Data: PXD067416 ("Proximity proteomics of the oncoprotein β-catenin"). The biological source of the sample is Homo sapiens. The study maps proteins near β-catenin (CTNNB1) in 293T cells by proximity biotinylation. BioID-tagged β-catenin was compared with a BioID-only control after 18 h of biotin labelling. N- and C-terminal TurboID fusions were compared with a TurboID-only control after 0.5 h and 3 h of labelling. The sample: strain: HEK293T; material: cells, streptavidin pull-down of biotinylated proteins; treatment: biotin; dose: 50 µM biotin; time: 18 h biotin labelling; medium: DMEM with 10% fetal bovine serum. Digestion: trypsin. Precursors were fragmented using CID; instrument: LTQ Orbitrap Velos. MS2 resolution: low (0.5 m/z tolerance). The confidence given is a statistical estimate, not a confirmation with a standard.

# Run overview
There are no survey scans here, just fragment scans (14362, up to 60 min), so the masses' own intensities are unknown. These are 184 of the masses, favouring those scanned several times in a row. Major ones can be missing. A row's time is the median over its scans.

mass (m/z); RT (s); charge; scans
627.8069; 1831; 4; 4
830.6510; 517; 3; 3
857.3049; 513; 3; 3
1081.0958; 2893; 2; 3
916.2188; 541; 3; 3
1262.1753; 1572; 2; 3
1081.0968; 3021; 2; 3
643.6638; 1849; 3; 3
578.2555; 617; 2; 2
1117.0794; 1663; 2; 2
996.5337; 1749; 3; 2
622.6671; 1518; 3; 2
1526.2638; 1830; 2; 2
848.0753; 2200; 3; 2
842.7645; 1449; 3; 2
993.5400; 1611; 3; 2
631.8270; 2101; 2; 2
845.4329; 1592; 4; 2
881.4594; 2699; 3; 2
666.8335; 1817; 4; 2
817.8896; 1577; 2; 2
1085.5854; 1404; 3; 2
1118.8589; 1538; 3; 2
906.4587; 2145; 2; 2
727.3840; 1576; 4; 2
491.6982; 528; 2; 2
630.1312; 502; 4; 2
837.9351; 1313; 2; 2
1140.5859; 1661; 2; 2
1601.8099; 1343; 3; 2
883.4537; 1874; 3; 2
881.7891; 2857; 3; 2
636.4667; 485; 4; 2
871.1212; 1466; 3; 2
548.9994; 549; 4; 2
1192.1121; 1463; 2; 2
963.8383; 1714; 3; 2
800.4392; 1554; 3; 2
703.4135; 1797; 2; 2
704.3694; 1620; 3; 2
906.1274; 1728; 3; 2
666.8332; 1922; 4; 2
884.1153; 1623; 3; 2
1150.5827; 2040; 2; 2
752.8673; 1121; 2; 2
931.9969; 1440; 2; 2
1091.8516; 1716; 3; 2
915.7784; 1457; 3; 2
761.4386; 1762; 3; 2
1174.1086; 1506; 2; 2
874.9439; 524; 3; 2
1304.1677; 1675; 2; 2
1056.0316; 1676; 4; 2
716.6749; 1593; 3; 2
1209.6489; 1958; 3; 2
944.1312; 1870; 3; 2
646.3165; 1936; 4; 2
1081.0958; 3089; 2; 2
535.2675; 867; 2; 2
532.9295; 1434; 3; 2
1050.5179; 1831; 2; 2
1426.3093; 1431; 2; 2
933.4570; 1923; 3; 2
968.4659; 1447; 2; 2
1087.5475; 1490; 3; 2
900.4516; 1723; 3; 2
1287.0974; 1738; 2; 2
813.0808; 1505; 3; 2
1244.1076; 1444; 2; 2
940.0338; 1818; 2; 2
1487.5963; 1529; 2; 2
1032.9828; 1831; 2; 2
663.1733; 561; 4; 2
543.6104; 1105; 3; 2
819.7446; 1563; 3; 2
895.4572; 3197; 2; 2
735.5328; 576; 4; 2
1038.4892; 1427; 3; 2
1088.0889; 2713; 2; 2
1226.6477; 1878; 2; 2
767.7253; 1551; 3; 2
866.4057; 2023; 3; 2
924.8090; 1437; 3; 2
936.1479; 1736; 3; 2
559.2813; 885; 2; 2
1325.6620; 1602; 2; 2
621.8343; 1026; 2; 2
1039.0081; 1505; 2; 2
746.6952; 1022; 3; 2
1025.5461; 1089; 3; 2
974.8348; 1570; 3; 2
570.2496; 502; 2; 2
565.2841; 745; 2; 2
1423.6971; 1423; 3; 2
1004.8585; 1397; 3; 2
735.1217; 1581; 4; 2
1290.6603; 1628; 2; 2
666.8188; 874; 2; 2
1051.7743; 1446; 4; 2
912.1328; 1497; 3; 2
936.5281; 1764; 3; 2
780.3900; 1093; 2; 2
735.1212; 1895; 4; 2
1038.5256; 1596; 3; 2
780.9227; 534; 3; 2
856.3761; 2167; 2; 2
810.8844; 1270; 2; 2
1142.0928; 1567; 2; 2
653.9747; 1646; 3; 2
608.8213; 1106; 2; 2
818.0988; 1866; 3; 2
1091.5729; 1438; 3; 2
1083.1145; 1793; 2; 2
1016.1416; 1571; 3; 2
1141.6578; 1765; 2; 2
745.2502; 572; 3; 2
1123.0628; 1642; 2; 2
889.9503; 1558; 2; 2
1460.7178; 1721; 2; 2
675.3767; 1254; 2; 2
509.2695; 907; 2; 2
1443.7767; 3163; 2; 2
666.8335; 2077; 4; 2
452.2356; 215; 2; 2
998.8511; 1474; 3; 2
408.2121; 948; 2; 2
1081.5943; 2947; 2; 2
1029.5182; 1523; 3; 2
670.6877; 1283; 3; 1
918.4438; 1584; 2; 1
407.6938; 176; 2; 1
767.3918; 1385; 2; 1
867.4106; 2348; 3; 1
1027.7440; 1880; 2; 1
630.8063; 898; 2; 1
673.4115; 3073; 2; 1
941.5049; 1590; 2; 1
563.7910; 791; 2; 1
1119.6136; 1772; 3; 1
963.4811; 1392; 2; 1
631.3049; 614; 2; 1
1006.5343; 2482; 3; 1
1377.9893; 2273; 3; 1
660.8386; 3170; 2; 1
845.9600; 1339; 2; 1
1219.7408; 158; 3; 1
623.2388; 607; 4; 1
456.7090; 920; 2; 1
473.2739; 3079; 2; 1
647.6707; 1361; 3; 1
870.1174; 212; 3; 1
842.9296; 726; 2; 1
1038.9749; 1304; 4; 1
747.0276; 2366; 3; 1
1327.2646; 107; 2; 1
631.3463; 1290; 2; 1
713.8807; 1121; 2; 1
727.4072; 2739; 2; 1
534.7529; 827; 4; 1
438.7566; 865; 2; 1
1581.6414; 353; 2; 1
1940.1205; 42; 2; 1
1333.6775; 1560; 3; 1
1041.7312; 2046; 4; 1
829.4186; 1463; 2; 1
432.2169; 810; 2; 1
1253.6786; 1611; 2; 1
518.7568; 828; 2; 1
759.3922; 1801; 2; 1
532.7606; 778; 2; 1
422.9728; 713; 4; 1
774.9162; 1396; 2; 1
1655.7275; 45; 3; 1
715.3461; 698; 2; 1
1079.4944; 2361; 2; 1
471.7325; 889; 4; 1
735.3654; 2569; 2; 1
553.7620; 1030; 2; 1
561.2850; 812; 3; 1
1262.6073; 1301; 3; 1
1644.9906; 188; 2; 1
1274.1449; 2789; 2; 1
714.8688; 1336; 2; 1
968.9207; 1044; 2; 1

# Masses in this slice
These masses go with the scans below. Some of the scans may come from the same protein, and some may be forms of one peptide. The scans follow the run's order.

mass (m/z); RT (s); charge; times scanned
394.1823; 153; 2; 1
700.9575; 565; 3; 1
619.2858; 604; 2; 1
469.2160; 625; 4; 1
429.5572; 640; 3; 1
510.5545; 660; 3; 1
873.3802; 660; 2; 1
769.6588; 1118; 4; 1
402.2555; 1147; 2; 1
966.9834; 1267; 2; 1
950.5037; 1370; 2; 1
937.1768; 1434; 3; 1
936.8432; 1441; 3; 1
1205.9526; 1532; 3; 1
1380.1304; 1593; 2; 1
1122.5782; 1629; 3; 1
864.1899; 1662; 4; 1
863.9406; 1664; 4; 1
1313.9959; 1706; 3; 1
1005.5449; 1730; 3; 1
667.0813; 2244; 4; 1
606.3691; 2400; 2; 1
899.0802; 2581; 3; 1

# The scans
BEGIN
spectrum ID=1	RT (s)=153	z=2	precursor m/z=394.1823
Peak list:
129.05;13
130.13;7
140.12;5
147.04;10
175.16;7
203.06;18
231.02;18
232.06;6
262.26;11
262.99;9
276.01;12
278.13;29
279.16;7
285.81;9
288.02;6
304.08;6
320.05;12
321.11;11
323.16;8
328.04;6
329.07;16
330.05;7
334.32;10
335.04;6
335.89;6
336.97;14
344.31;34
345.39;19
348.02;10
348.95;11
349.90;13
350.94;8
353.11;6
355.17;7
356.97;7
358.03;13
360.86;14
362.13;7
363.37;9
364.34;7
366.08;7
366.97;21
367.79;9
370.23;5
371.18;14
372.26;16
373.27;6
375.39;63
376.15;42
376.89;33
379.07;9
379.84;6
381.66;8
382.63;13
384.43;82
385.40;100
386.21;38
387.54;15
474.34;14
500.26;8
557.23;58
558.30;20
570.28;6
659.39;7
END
Assignments:
m/z 147.04: y1
m/z 371.18: y3
m/z 500.26: y4
m/z 557.23: y5
m/z 231.02: b2
m/z 288.02: b3
m/z 129.05: y1-H2O
m/z 353.11: y3-H2O
m/z 203.06: a2
m/z 385.40: precursor-H2O 2+
m/z 558.30: y5 isotope
Proposed peptide: TEGEHSK
Confidence in the match: good, 85%

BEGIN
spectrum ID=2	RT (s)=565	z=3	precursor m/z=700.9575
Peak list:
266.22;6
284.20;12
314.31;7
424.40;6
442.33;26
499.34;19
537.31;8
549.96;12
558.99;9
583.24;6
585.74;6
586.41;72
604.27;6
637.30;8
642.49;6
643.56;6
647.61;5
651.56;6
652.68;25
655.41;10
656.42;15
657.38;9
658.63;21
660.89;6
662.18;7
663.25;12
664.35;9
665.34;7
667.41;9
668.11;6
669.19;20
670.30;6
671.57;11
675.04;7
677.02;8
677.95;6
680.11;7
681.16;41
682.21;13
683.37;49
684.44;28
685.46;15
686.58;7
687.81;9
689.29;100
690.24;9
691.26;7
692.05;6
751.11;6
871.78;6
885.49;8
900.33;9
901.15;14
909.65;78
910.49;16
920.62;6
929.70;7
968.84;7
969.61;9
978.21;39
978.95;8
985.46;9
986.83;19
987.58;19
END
Assignments:
m/z 284.20: y2
m/z 656.42: y5
m/z 900.33: y7
m/z 558.99: y9 2+
m/z 681.16: y11 2+
m/z 871.78: y15 2+
m/z 986.83: y17 2+
m/z 583.24: b5
m/z 985.46: b9
m/z 909.65: b16 2+
m/z 978.21: b17 2+
m/z 266.22: y2-H2O
m/z 549.96: y9-H2O 2+
m/z 658.63: b12 2+ or y17 3+
Proposed peptide: KDDSHSAEDSEDEKEDHK
Confidence in the match: firm, 99%

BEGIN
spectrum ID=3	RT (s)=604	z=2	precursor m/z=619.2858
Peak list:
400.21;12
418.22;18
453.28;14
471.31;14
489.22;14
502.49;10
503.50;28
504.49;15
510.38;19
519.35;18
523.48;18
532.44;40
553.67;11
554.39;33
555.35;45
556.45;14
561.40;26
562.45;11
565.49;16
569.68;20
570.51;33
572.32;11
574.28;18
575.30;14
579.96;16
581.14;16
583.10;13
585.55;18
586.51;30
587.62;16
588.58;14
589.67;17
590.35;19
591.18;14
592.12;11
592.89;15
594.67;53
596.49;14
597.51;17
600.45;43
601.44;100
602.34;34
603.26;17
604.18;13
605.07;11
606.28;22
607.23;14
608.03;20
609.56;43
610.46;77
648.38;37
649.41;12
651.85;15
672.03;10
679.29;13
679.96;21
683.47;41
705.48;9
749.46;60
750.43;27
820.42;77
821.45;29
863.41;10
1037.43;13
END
Assignments:
m/z 561.40: y6
m/z 648.38: y7
m/z 749.46: y8
m/z 820.42: y9
m/z 532.44: y12 2+
m/z 418.22: b5
m/z 489.22: b6
m/z 590.35: b7
m/z 400.21: b5-H2O
m/z 471.31: b6-H2O
m/z 572.32: b7-H2O
m/z 610.46: precursor-H2O 2+
m/z 562.45: y6 isotope
m/z 649.41: y7 isotope
m/z 750.43: y8 isotope
m/z 821.45: y9 isotope
Proposed peptide: SSGN[+0.9840]AATSGNAATK
Confidence in the match: good, 95%

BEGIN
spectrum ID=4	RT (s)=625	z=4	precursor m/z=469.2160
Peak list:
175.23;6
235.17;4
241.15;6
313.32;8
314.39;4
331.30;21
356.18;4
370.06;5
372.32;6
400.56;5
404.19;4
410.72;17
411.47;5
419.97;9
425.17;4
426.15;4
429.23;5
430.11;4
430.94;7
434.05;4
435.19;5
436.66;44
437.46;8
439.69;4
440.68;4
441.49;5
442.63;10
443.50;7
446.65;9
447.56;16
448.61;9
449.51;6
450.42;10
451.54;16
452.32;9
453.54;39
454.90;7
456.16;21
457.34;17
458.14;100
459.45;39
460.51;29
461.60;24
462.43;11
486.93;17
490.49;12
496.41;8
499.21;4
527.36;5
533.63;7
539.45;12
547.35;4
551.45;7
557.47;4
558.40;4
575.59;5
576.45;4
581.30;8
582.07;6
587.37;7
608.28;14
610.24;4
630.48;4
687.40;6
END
Assignments:
m/z 458.14: y10 2+
m/z 486.93: y11 2+
m/z 410.72: y13 3+
m/z 453.54: y14 3+
m/z 496.41: y15 3+
m/z 539.45: y16 3+
Proposed peptide: EEEEQKEGGDGAAGDPKK
Confidence in the match: firm, 99%

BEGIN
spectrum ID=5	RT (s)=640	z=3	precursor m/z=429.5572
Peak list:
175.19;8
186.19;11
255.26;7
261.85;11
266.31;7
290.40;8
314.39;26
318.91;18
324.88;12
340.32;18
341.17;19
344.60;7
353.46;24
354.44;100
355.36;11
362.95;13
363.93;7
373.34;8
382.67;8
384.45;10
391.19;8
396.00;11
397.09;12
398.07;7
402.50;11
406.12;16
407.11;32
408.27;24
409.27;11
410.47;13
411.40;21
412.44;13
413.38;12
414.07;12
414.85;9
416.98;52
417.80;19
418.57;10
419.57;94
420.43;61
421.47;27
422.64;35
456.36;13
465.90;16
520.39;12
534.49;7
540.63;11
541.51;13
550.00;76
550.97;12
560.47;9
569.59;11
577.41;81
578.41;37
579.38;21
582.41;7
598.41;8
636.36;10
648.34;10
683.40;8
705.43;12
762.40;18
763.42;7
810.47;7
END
Assignments:
m/z 318.91: y3
m/z 175.19: b3 2+
m/z 186.19: b2 or y2-H2O
m/z 290.40: y5 2+ or b5 2+
m/z 354.44: y6 2+ or b6 2+
m/z 411.40: b7 2+ or y7-H2O 2+
Proposed peptide: GKYVMELFDGK
Confidence in the match: speculative, 35%

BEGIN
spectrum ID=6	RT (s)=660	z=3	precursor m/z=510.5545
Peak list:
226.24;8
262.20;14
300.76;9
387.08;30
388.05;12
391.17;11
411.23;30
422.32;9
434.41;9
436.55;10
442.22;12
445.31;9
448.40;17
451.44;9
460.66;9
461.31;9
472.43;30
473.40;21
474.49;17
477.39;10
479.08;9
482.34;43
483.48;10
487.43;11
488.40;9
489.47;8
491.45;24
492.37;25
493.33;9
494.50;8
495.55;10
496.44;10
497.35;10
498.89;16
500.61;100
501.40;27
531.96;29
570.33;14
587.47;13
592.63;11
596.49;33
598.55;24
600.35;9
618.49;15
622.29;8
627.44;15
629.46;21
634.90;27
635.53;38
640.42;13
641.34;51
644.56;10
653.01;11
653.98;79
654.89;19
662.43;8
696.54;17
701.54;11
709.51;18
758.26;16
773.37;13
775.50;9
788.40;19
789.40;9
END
Assignments:
m/z 262.20: y2
m/z 391.17: y3
m/z 635.53: y5
m/z 387.08: y6 2+
m/z 451.44: y7 2+
m/z 500.61: b4
m/z 629.46: b5
m/z 448.40: b7 2+
m/z 570.33: b9 2+
m/z 634.90: b10 2+
m/z 482.34: b4-H2O
m/z 483.48: b4-H2O isotope
Proposed peptide: DRVEEEHEDESR
Confidence in the match: firm, 99%

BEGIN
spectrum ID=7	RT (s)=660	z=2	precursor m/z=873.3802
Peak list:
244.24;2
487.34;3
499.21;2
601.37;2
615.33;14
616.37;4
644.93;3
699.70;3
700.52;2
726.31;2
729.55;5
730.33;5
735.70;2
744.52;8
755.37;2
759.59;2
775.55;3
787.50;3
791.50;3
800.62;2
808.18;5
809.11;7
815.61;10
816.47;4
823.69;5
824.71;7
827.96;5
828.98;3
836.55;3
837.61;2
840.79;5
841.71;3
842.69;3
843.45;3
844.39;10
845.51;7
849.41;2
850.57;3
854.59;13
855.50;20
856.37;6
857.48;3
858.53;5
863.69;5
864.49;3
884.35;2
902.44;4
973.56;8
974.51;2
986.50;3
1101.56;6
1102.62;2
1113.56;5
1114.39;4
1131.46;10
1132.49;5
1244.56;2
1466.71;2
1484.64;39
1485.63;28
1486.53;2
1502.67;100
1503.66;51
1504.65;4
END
Assignments:
m/z 244.24: y2
m/z 615.33: y7
m/z 730.33: y8
m/z 787.50: y9
m/z 844.39: y10
m/z 973.56: y11
m/z 1101.56: y12
m/z 744.52: y15 2+
m/z 902.44: b7
m/z 1131.46: b10
m/z 1502.67: b15
m/z 499.21: b4-H2O
m/z 755.37: b6-H2O
m/z 884.35: b7-H2O
m/z 1113.56: b10-H2O
m/z 1484.64: b15-H2O
m/z 616.37: y7 isotope
m/z 974.51: y11 isotope
m/z 1102.62: y12 isotope
m/z 1132.49: b10 isotope
m/z 1503.66: b15 isotope
Proposed peptide: EEEEQKEGGDGAAGDPK
Confidence in the match: firm, 99%

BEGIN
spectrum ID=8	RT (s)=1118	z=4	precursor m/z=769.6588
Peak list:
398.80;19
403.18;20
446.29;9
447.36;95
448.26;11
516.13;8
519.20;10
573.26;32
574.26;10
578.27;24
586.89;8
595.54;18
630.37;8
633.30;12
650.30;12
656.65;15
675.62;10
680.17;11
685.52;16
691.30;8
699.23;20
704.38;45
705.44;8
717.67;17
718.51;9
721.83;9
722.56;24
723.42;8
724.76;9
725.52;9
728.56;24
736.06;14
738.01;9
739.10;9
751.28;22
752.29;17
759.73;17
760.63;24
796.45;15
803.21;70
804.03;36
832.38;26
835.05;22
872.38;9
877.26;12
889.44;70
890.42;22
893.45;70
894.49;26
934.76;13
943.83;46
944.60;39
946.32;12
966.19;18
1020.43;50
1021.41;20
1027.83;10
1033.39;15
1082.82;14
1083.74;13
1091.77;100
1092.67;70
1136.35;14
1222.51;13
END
Assignments:
m/z 446.29: y4
m/z 699.23: y7
m/z 796.45: y8
m/z 398.80: y8 2+
m/z 893.45: y9
m/z 447.36: y9 2+
m/z 736.06: y15 2+
m/z 578.27: b11 2+
m/z 803.21: b15 2+
m/z 943.83: b18 2+
m/z 1091.77: b21 2+
m/z 894.49: y9 isotope
Proposed peptide: VSHYIINSSGPR[+0.9840]PPVPPSPAQPPPGVSPSR
Confidence in the match: tentative, 50%
Other possibilities: VSHYIIN[+0.9840]SSGPRPPVPPSPAQPPPGVSPSR (speculative, 20%); VSHYIINSSGPRPPVPPSPAQPPPGVSPSR picked at isotope +1 (speculative, 10%)

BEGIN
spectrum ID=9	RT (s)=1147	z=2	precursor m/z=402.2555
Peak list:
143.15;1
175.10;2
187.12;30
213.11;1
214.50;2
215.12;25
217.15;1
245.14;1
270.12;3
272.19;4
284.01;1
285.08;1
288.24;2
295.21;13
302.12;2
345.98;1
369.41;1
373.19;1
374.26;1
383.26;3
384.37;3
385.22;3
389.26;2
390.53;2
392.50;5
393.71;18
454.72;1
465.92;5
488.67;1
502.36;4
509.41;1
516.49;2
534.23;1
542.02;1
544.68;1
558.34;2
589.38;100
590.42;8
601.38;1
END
Assignments:
m/z 389.26: y3
m/z 502.36: y4
m/z 589.38: y5
m/z 295.21: y5 2+
m/z 215.12: b2
m/z 302.12: b3
m/z 270.12: y2-H2O
m/z 187.12: a2
m/z 590.42: y5 isotope
Proposed peptide: TISITLR
Confidence in the match: good, 95%

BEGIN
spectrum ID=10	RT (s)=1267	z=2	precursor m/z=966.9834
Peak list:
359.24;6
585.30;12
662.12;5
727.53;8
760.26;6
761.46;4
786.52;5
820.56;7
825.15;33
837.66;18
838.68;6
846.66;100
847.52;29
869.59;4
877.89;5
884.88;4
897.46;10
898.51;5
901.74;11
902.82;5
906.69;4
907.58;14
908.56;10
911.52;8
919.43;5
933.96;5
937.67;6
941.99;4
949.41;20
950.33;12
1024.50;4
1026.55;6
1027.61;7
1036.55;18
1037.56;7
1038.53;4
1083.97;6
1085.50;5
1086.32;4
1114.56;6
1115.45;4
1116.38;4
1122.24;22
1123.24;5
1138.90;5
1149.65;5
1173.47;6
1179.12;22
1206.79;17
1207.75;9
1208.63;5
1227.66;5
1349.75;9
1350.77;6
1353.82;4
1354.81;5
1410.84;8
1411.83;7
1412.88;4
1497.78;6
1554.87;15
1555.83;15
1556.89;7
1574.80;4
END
Assignments:
m/z 359.24: y3
m/z 907.58: y8
m/z 1036.55: y9
m/z 1149.65: y10
m/z 1206.79: y11
m/z 1353.82: y12
m/z 1410.84: y13
m/z 1497.78: y14
m/z 1554.87: y15
m/z 846.66: y16 2+
m/z 727.53: b7
m/z 897.46: b9
m/z 1026.55: b10
m/z 1173.47: b11
m/z 1574.80: b15
m/z 837.66: y16-H2O 2+
m/z 901.74: y17-H2O 2+
m/z 869.59: a9
m/z 898.51: b9 isotope
m/z 908.56: y8 isotope
m/z 1037.56: y9 isotope
m/z 1207.75: y11 isotope
m/z 1354.81: y12 isotope
m/z 1411.83: y13 isotope
m/z 1555.83: y15 isotope
Proposed peptide: IQHGSGFGIEFNATDALR
Confidence in the match: firm, 99%

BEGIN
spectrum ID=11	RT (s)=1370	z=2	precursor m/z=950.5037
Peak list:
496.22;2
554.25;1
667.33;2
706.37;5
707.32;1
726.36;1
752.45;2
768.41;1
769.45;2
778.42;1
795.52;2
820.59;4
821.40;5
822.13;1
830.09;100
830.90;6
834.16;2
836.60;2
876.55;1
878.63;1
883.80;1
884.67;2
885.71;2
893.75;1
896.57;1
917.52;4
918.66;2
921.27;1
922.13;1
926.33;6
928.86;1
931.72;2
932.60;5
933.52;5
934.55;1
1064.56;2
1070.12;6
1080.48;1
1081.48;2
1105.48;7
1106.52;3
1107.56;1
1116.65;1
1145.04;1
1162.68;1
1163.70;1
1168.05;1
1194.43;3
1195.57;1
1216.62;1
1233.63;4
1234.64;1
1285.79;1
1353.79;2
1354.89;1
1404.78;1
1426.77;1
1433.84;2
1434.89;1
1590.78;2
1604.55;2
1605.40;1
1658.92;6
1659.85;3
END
Assignments:
m/z 706.37: y5
m/z 820.59: y6
m/z 1105.48: y9
m/z 1233.63: y10
m/z 1433.84: y12
m/z 1658.92: y14
m/z 830.09: y14 2+
m/z 1194.43: b11
m/z 707.32: y5 isotope
m/z 1106.52: y9 isotope
m/z 1195.57: b11 isotope
m/z 1234.64: y10 isotope
m/z 1434.89: y12 isotope
m/z 1659.85: y14 isotope
Proposed peptide: IQPQSLQGDLNPLWYK
Confidence in the match: firm, 99%

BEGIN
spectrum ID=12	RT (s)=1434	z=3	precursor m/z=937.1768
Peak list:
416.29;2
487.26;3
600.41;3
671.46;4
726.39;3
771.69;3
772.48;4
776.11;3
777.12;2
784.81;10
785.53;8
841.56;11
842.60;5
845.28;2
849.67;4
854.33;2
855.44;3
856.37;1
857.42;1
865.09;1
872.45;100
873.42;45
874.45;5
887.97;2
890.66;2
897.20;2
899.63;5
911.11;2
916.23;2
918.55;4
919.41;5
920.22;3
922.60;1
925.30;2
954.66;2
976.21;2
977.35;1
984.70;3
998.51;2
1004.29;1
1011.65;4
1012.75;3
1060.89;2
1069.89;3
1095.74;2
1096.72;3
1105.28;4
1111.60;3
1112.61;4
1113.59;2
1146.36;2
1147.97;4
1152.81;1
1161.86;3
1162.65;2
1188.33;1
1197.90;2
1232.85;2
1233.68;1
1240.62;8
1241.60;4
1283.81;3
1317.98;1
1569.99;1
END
Assignments:
m/z 487.26: y5
m/z 600.41: y6
m/z 671.46: y7
m/z 841.56: y9
m/z 1011.65: y11
m/z 1112.61: y12
m/z 1283.81: y14
m/z 784.81: y17 2+
m/z 849.67: y18 2+
m/z 998.51: b10
m/z 1111.60: b11
m/z 1240.62: b12
m/z 899.63: b18 2+
m/z 984.70: b20 2+
m/z 1105.28: b23 2+
m/z 1161.86: b24 2+
m/z 1095.74: y12-NH3
m/z 776.11: y17-H2O 2+
m/z 842.60: y9 isotope
m/z 1012.75: y11 isotope
m/z 1113.59: y12 isotope
m/z 1241.60: b12 isotope
Proposed peptide: DGTLKPGDTIIEPTSGNTGIGLALAAAVR picked at isotope +1
Confidence in the match: tentative, 50%
Other possibilities: DGTLKPGDTIIEPTSGN[+0.9840]TGIGLALAAAVR (speculative, 25%)

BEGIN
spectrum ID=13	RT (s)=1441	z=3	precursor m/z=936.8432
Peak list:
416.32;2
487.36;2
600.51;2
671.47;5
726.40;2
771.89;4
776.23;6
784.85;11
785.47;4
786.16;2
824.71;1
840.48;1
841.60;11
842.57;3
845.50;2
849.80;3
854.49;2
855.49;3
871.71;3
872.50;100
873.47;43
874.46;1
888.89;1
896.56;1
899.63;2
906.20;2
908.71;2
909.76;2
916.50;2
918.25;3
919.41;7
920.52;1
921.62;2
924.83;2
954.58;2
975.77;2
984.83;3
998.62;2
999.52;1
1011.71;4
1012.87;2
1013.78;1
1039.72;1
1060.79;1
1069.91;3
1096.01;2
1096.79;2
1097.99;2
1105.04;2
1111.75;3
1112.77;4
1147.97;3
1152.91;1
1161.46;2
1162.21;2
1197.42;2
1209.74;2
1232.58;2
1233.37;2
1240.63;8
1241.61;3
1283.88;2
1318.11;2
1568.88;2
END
Assignments:
m/z 487.36: y5
m/z 600.51: y6
m/z 671.47: y7
m/z 841.60: y9
m/z 1011.71: y11
m/z 1112.77: y12
m/z 1568.88: y17
m/z 784.85: y17 2+
m/z 849.80: y18 2+
m/z 1147.97: y24 2+
m/z 998.62: b10
m/z 1111.75: b11
m/z 1240.63: b12
m/z 899.63: b18 2+
m/z 984.83: b20 2+
m/z 1069.91: b22 2+
m/z 1232.58: b26 2+
m/z 975.77: b20-H2O 2+
m/z 842.57: y9 isotope
m/z 999.52: b10 isotope
m/z 1012.87: y11 isotope
m/z 1241.61: b12 isotope
Proposed peptide: DGTLKPGDTIIEPTSGNTGIGLALAAAVR
Confidence in the match: firm, 99%

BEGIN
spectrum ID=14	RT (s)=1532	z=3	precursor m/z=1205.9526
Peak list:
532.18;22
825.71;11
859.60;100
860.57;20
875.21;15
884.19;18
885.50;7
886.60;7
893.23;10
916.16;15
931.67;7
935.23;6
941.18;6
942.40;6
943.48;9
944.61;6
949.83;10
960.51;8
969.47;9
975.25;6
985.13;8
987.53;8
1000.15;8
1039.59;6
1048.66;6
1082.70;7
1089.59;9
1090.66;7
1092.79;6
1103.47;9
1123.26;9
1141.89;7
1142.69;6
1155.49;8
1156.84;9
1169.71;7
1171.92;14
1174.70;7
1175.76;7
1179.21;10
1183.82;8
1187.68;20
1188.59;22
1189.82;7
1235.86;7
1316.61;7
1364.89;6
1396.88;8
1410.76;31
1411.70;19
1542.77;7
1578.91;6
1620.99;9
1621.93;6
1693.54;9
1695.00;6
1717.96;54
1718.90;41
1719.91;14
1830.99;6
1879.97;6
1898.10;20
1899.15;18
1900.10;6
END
Assignments:
m/z 1410.76: y12
m/z 1620.99: y14
m/z 1717.96: y15
m/z 859.60: y15 2+
m/z 1830.99: y16
m/z 916.16: y16 2+
m/z 1175.76: y21 2+
m/z 969.47: b8
m/z 1103.47: b20 2+
m/z 1187.68: b22 2+
m/z 1048.66: b9-H2O
m/z 1396.88: b12-NH3
m/z 941.18: b17-H2O 2+
m/z 1235.86: b23-H2O 2+
m/z 1411.70: y12 isotope
m/z 1621.93: y14 isotope
m/z 1718.90: y15 isotope
Proposed peptide: MPIEIEQKPAQ[+0.9840]FATTVLPPIPANSFQLESDFR
Confidence in the match: speculative, 30%
Other possibilities: MPIEIEQKPAQFATTVLPPIPANSFQLESDFR picked at isotope +1 (speculative, 10%); MPIEIEQ[+0.9840]KPAQFATTVLPPIPANSFQLESDFR (speculative, 5%)

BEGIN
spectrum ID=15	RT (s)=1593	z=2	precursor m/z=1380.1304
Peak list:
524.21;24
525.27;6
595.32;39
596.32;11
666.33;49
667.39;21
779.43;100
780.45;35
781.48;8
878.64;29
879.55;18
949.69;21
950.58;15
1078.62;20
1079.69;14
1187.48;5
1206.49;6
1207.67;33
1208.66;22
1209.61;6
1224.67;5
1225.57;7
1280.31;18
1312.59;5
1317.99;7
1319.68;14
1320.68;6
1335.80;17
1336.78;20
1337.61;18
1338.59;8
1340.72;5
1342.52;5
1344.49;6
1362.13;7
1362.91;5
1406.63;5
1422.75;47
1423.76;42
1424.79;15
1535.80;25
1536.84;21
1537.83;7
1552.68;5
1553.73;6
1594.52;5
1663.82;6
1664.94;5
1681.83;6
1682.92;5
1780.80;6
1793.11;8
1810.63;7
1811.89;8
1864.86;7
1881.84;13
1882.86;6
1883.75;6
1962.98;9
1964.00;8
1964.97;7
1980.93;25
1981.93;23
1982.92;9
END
Assignments: none
Proposed peptide: no reliable match

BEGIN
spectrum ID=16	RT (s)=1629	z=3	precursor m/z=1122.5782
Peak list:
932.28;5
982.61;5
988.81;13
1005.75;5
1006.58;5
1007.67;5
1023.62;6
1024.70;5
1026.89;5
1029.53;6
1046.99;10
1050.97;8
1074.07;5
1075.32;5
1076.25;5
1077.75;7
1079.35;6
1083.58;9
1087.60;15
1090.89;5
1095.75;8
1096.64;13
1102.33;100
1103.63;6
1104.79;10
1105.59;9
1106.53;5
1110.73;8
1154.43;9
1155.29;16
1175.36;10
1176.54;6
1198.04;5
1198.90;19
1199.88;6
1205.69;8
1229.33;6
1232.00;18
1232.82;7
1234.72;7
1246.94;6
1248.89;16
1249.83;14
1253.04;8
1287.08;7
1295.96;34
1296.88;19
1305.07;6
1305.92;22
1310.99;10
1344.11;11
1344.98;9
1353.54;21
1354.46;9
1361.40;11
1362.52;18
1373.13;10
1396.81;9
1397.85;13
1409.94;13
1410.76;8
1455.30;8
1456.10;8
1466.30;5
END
Assignments:
m/z 1344.11: y24 2+
m/z 1095.75: b19 2+ or y20 2+
m/z 1175.36: b10 or y11
Proposed peptide: CLEYLGYLGYSILTEQESQASAVTVTRDKK
Confidence in the match: tentative, 45%
Other possibilities: LVTEM[+15.9949]GTYATQSALSSSRPTKKEEDRPPLR picked at isotope +1 (speculative, 10%)

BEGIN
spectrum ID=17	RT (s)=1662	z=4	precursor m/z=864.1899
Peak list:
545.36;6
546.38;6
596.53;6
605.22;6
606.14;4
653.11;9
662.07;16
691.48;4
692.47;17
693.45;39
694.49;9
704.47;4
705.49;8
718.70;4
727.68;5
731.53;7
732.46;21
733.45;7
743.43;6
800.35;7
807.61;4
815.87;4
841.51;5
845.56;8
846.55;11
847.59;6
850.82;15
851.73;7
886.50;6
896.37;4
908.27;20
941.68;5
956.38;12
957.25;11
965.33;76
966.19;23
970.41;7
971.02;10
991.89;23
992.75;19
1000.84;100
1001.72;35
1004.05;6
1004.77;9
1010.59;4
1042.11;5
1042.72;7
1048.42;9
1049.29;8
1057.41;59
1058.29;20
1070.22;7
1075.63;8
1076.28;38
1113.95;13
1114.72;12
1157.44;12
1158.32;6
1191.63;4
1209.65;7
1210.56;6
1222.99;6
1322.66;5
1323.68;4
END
Assignments:
m/z 886.50: y7
m/z 850.82: y15 2+
m/z 965.33: y17 2+
m/z 1000.84: y18 2+
m/z 1057.41: y19 2+
m/z 1113.95: y20 2+
m/z 1157.44: y21 2+
m/z 1076.28: y29 3+
m/z 545.36: b5
m/z 896.37: b8
m/z 732.46: y6-NH3
m/z 1322.66: b12-H2O
m/z 705.49: y19 3+ or a7
m/z 908.27: y16 2+ or y24 3+
Proposed peptide: LDTNTSTYLMSLLANDTLN[+0.9840]IVASDHRPFTTK
Confidence in the match: tentative, 50%
Other possibilities: LDTNTSTYLMSLLAN[+0.9840]DTLNIVASDHRPFTTK (speculative, 35%)

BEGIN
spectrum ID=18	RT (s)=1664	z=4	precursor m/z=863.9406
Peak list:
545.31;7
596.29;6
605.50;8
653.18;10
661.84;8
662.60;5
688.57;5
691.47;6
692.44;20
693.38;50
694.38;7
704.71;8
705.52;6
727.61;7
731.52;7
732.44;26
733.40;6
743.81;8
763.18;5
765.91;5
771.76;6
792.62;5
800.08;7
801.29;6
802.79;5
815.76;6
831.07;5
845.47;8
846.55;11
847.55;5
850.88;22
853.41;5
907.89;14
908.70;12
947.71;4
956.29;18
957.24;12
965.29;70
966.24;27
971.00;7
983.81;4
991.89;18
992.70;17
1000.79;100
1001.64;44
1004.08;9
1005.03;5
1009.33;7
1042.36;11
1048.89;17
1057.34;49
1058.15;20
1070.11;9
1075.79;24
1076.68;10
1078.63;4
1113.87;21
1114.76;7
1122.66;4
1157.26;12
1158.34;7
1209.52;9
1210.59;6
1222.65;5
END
Assignments:
m/z 850.88: y15 2+
m/z 965.29: y17 2+
m/z 1000.79: y18 2+
m/z 1057.34: y19 2+
m/z 1113.87: y20 2+
m/z 1157.26: y21 2+
m/z 1222.65: y22 2+
m/z 1004.08: y27 3+
m/z 1075.79: y29 3+
m/z 545.31: b5
m/z 732.44: y6-NH3
m/z 1209.52: b11-H2O
m/z 907.89: y16 2+ or y24 3+
Proposed peptide: LDTNTSTYLMSLLANDTLNIVASDHRPFTTK
Confidence in the match: firm, 99%

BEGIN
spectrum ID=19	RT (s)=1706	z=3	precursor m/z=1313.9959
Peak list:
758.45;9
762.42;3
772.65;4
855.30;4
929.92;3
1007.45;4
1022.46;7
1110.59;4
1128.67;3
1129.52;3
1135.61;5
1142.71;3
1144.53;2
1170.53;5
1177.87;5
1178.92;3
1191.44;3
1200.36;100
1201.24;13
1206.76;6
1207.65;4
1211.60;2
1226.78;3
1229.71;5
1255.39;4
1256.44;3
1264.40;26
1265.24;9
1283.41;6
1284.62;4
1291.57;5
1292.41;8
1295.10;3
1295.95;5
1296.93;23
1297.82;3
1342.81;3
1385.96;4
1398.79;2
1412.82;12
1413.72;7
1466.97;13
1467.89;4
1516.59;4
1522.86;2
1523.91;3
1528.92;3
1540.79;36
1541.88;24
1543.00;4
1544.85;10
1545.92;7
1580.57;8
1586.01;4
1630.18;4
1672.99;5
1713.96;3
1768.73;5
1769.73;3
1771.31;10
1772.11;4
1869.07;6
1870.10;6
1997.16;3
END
Assignments:
m/z 1022.46: y10
m/z 1135.61: y11
m/z 1206.76: y12
m/z 1544.85: y15
m/z 1672.99: y16
m/z 929.92: y18 2+
m/z 1200.36: y23 2+
m/z 1264.40: y24 2+
m/z 1385.96: y26 2+
m/z 1466.97: y27 2+
m/z 1771.31: y33 2+
m/z 1170.53: b11
m/z 1412.82: b13
m/z 1540.79: b14
m/z 1522.86: b14-H2O
m/z 1523.91: b14-NH3
m/z 1207.65: y12 isotope
m/z 1413.72: b13 isotope
m/z 1541.88: b14 isotope
m/z 1545.92: y15 isotope
Proposed peptide: AIDVPGQVQVYELQPSN[+0.9840]LEADQPLQAIMEMGAVAADK
Confidence in the match: tentative, 55%
Other possibilities: AIDVPGQVQVYELQPSNLEADQPLQAIMEMGAVAADK picked at isotope +1 (speculative, 10%); AIDVPGQVQVYELQ[+0.9840]PSNLEADQPLQAIMEMGAVAADK (speculative, 10%); AIDVPGQVQVYELQPSNLEADQ[+0.9840]PLQAIMEMGAVAADK (speculative, 5%)

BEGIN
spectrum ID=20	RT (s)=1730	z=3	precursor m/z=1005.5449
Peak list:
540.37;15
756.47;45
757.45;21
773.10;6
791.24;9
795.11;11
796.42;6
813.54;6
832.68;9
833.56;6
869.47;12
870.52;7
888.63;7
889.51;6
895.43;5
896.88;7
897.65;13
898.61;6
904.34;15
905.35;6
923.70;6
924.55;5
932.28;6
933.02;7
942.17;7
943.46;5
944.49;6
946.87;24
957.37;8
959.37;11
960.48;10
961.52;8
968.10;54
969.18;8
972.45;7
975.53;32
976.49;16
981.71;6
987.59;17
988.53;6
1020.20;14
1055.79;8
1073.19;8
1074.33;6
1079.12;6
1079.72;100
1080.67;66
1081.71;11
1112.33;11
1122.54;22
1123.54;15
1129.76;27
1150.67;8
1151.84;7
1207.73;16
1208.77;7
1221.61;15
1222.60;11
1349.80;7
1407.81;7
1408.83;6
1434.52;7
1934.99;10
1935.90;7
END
Assignments:
m/z 756.47: y7
m/z 869.47: y8
m/z 1079.72: y10
m/z 540.37: y10 2+
m/z 1150.67: y11
m/z 1207.73: y12
m/z 1407.81: y14
m/z 896.88: y18 2+
m/z 946.87: y19 2+
m/z 1020.20: y20 2+
m/z 1055.79: y21 2+
m/z 1112.33: y22 2+
m/z 791.24: b6
m/z 904.34: b7
m/z 975.53: b8
m/z 1122.54: b9
m/z 1221.61: b10
m/z 1349.80: b11
m/z 1934.99: b18
m/z 968.10: b18 2+
m/z 1073.19: b20 2+
m/z 1129.76: b21 2+
m/z 957.37: b8-H2O
m/z 795.11: b14-H2O 2+
m/z 923.70: b17-H2O 2+
m/z 757.45: y7 isotope
m/z 870.52: y8 isotope
m/z 905.35: b7 isotope
m/z 976.49: b8 isotope
m/z 1080.67: y10 isotope
m/z 1123.54: b9 isotope
m/z 1208.77: y12 isotope
m/z 1222.60: b10 isotope
m/z 1408.83: y14 isotope
m/z 1935.90: b18 isotope
Proposed peptide: EQYEQILAFVQGTVAEGAPIIPISAQLK picked at isotope +1
Confidence in the match: good, 85%

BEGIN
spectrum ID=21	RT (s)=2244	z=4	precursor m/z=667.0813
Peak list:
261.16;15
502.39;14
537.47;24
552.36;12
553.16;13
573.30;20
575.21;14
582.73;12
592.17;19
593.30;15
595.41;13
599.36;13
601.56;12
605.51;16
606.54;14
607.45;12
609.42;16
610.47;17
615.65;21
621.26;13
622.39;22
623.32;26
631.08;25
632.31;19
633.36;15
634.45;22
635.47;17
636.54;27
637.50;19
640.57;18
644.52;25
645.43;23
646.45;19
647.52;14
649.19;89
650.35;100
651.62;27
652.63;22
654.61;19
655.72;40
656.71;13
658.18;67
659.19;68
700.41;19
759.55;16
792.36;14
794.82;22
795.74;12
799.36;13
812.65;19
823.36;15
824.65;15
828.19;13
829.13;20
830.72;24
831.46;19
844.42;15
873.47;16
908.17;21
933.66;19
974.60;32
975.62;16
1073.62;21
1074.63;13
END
Assignments: none
Proposed peptide: unidentified

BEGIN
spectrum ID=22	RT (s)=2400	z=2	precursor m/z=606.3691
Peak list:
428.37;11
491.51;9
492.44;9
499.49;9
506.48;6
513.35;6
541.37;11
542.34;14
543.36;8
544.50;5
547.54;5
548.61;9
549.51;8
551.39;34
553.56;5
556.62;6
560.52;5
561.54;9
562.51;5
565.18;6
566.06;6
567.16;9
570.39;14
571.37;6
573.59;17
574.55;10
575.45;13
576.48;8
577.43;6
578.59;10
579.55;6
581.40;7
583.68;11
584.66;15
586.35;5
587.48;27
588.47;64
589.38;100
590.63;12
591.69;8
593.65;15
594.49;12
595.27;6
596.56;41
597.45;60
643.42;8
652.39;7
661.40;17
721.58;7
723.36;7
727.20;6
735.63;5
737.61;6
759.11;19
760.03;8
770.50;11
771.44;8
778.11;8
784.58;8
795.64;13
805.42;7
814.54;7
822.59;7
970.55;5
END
Assignments: none
Proposed peptide: no confident match

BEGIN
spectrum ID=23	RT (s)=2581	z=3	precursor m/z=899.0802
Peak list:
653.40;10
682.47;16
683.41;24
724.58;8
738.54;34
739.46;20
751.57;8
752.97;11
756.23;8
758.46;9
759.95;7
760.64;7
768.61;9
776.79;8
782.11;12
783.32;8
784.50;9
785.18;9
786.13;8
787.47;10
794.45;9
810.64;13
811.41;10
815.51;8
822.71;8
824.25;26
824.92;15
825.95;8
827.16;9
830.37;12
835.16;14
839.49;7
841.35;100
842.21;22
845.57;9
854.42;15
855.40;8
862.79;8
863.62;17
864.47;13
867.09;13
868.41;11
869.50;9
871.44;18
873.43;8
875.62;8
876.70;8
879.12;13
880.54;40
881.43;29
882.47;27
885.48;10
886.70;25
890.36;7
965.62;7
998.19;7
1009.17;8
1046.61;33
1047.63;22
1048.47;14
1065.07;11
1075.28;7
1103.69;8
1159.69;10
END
Assignments:
m/z 824.25: y8
m/z 868.41: y17 2+
m/z 1103.69: y22 2+
m/z 787.47: b7
m/z 794.45: b15 2+
Proposed peptide: FILDGKLATM[+15.9949]YSSGSPEGGSDSSESR picked at isotope +1
Confidence in the match: fair, 65%

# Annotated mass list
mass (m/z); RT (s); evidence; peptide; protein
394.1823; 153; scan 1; TEGEHSK; TIPRL
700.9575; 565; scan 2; KDDSHSAEDSEDEKEDHK; NUCKS1
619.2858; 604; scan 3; SSGN[+0.9840]AATSGNAATK; PAPOLA
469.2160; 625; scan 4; EEEEQKEGGDGAAGDPKK; PDAP1
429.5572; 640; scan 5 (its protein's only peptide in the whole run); GKYVMELFDGK (only a guess); MYOM1, if the peptide is right (rests on one peptide)
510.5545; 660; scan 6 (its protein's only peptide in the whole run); DRVEEEHEDESR; GPBP1 (rests on one peptide)
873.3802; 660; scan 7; EEEEQKEGGDGAAGDPK; PDAP1
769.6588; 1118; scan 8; VSHYIINSSGPR[+0.9840]PPVPPSPAQPPPGVSPSR (modification uncertain); CRK
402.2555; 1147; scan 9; TISITLR; THG1L
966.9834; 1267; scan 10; IQHGSGFGIEFNATDALR; TIPRL
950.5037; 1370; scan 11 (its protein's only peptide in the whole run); IQPQSLQGDLNPLWYK; DNAAF2 (rests on one peptide)
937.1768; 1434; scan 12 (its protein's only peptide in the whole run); DGTLKPGDTIIEPTSGNTGIGLALAAAVR picked at isotope +1 (uncertain); CBS, if the peptide is right (rests on one peptide)
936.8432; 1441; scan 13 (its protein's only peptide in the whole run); DGTLKPGDTIIEPTSGNTGIGLALAAAVR; CBS (rests on one peptide)
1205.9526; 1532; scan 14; MPIEIEQKPAQ[+0.9840]FATTVLPPIPANSFQLESDFR (only a guess); RPAP3, if the peptide is right
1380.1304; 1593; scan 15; unknown; -
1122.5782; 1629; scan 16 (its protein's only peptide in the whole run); CLEYLGYLGYSILTEQESQASAVTVTRDKK (only a guess); RHOT1, if the peptide is right (rests on one peptide)
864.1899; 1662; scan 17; LDTNTSTYLMSLLANDTLN[+0.9840]IVASDHRPFTTK (site uncertain); DPYSL5
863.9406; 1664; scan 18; LDTNTSTYLMSLLANDTLNIVASDHRPFTTK; DPYSL5
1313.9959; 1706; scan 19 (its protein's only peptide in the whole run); AIDVPGQVQVYELQPSN[+0.9840]LEADQPLQAIMEMGAVAADK (uncertain); BAG3, if the peptide is right (rests on one peptide)
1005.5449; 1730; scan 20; EQYEQILAFVQGTVAEGAPIIPISAQLK picked at isotope +1; EIF2S3B (or a close relative)
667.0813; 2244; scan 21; unknown; -
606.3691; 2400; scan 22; unknown; -
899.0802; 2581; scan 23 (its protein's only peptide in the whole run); FILDGKLATM[+15.9949]YSSGSPEGGSDSSESR picked at isotope +1 (uncertain); HECTD1, if the peptide is right (rests on one peptide)

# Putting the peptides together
- Scans 1 and 10: 2 peptides of TIP41-like protein (TIPRL, O75663). These scans cover residues 57-74 and 96-102 of its 272 residues.
- Scans 4 and 7: 2 peptides of 28 kDa heat- and acid-stable phosphoprotein (PDAP1, Q13442). These scans cover residues 36-53 of its 181 residues.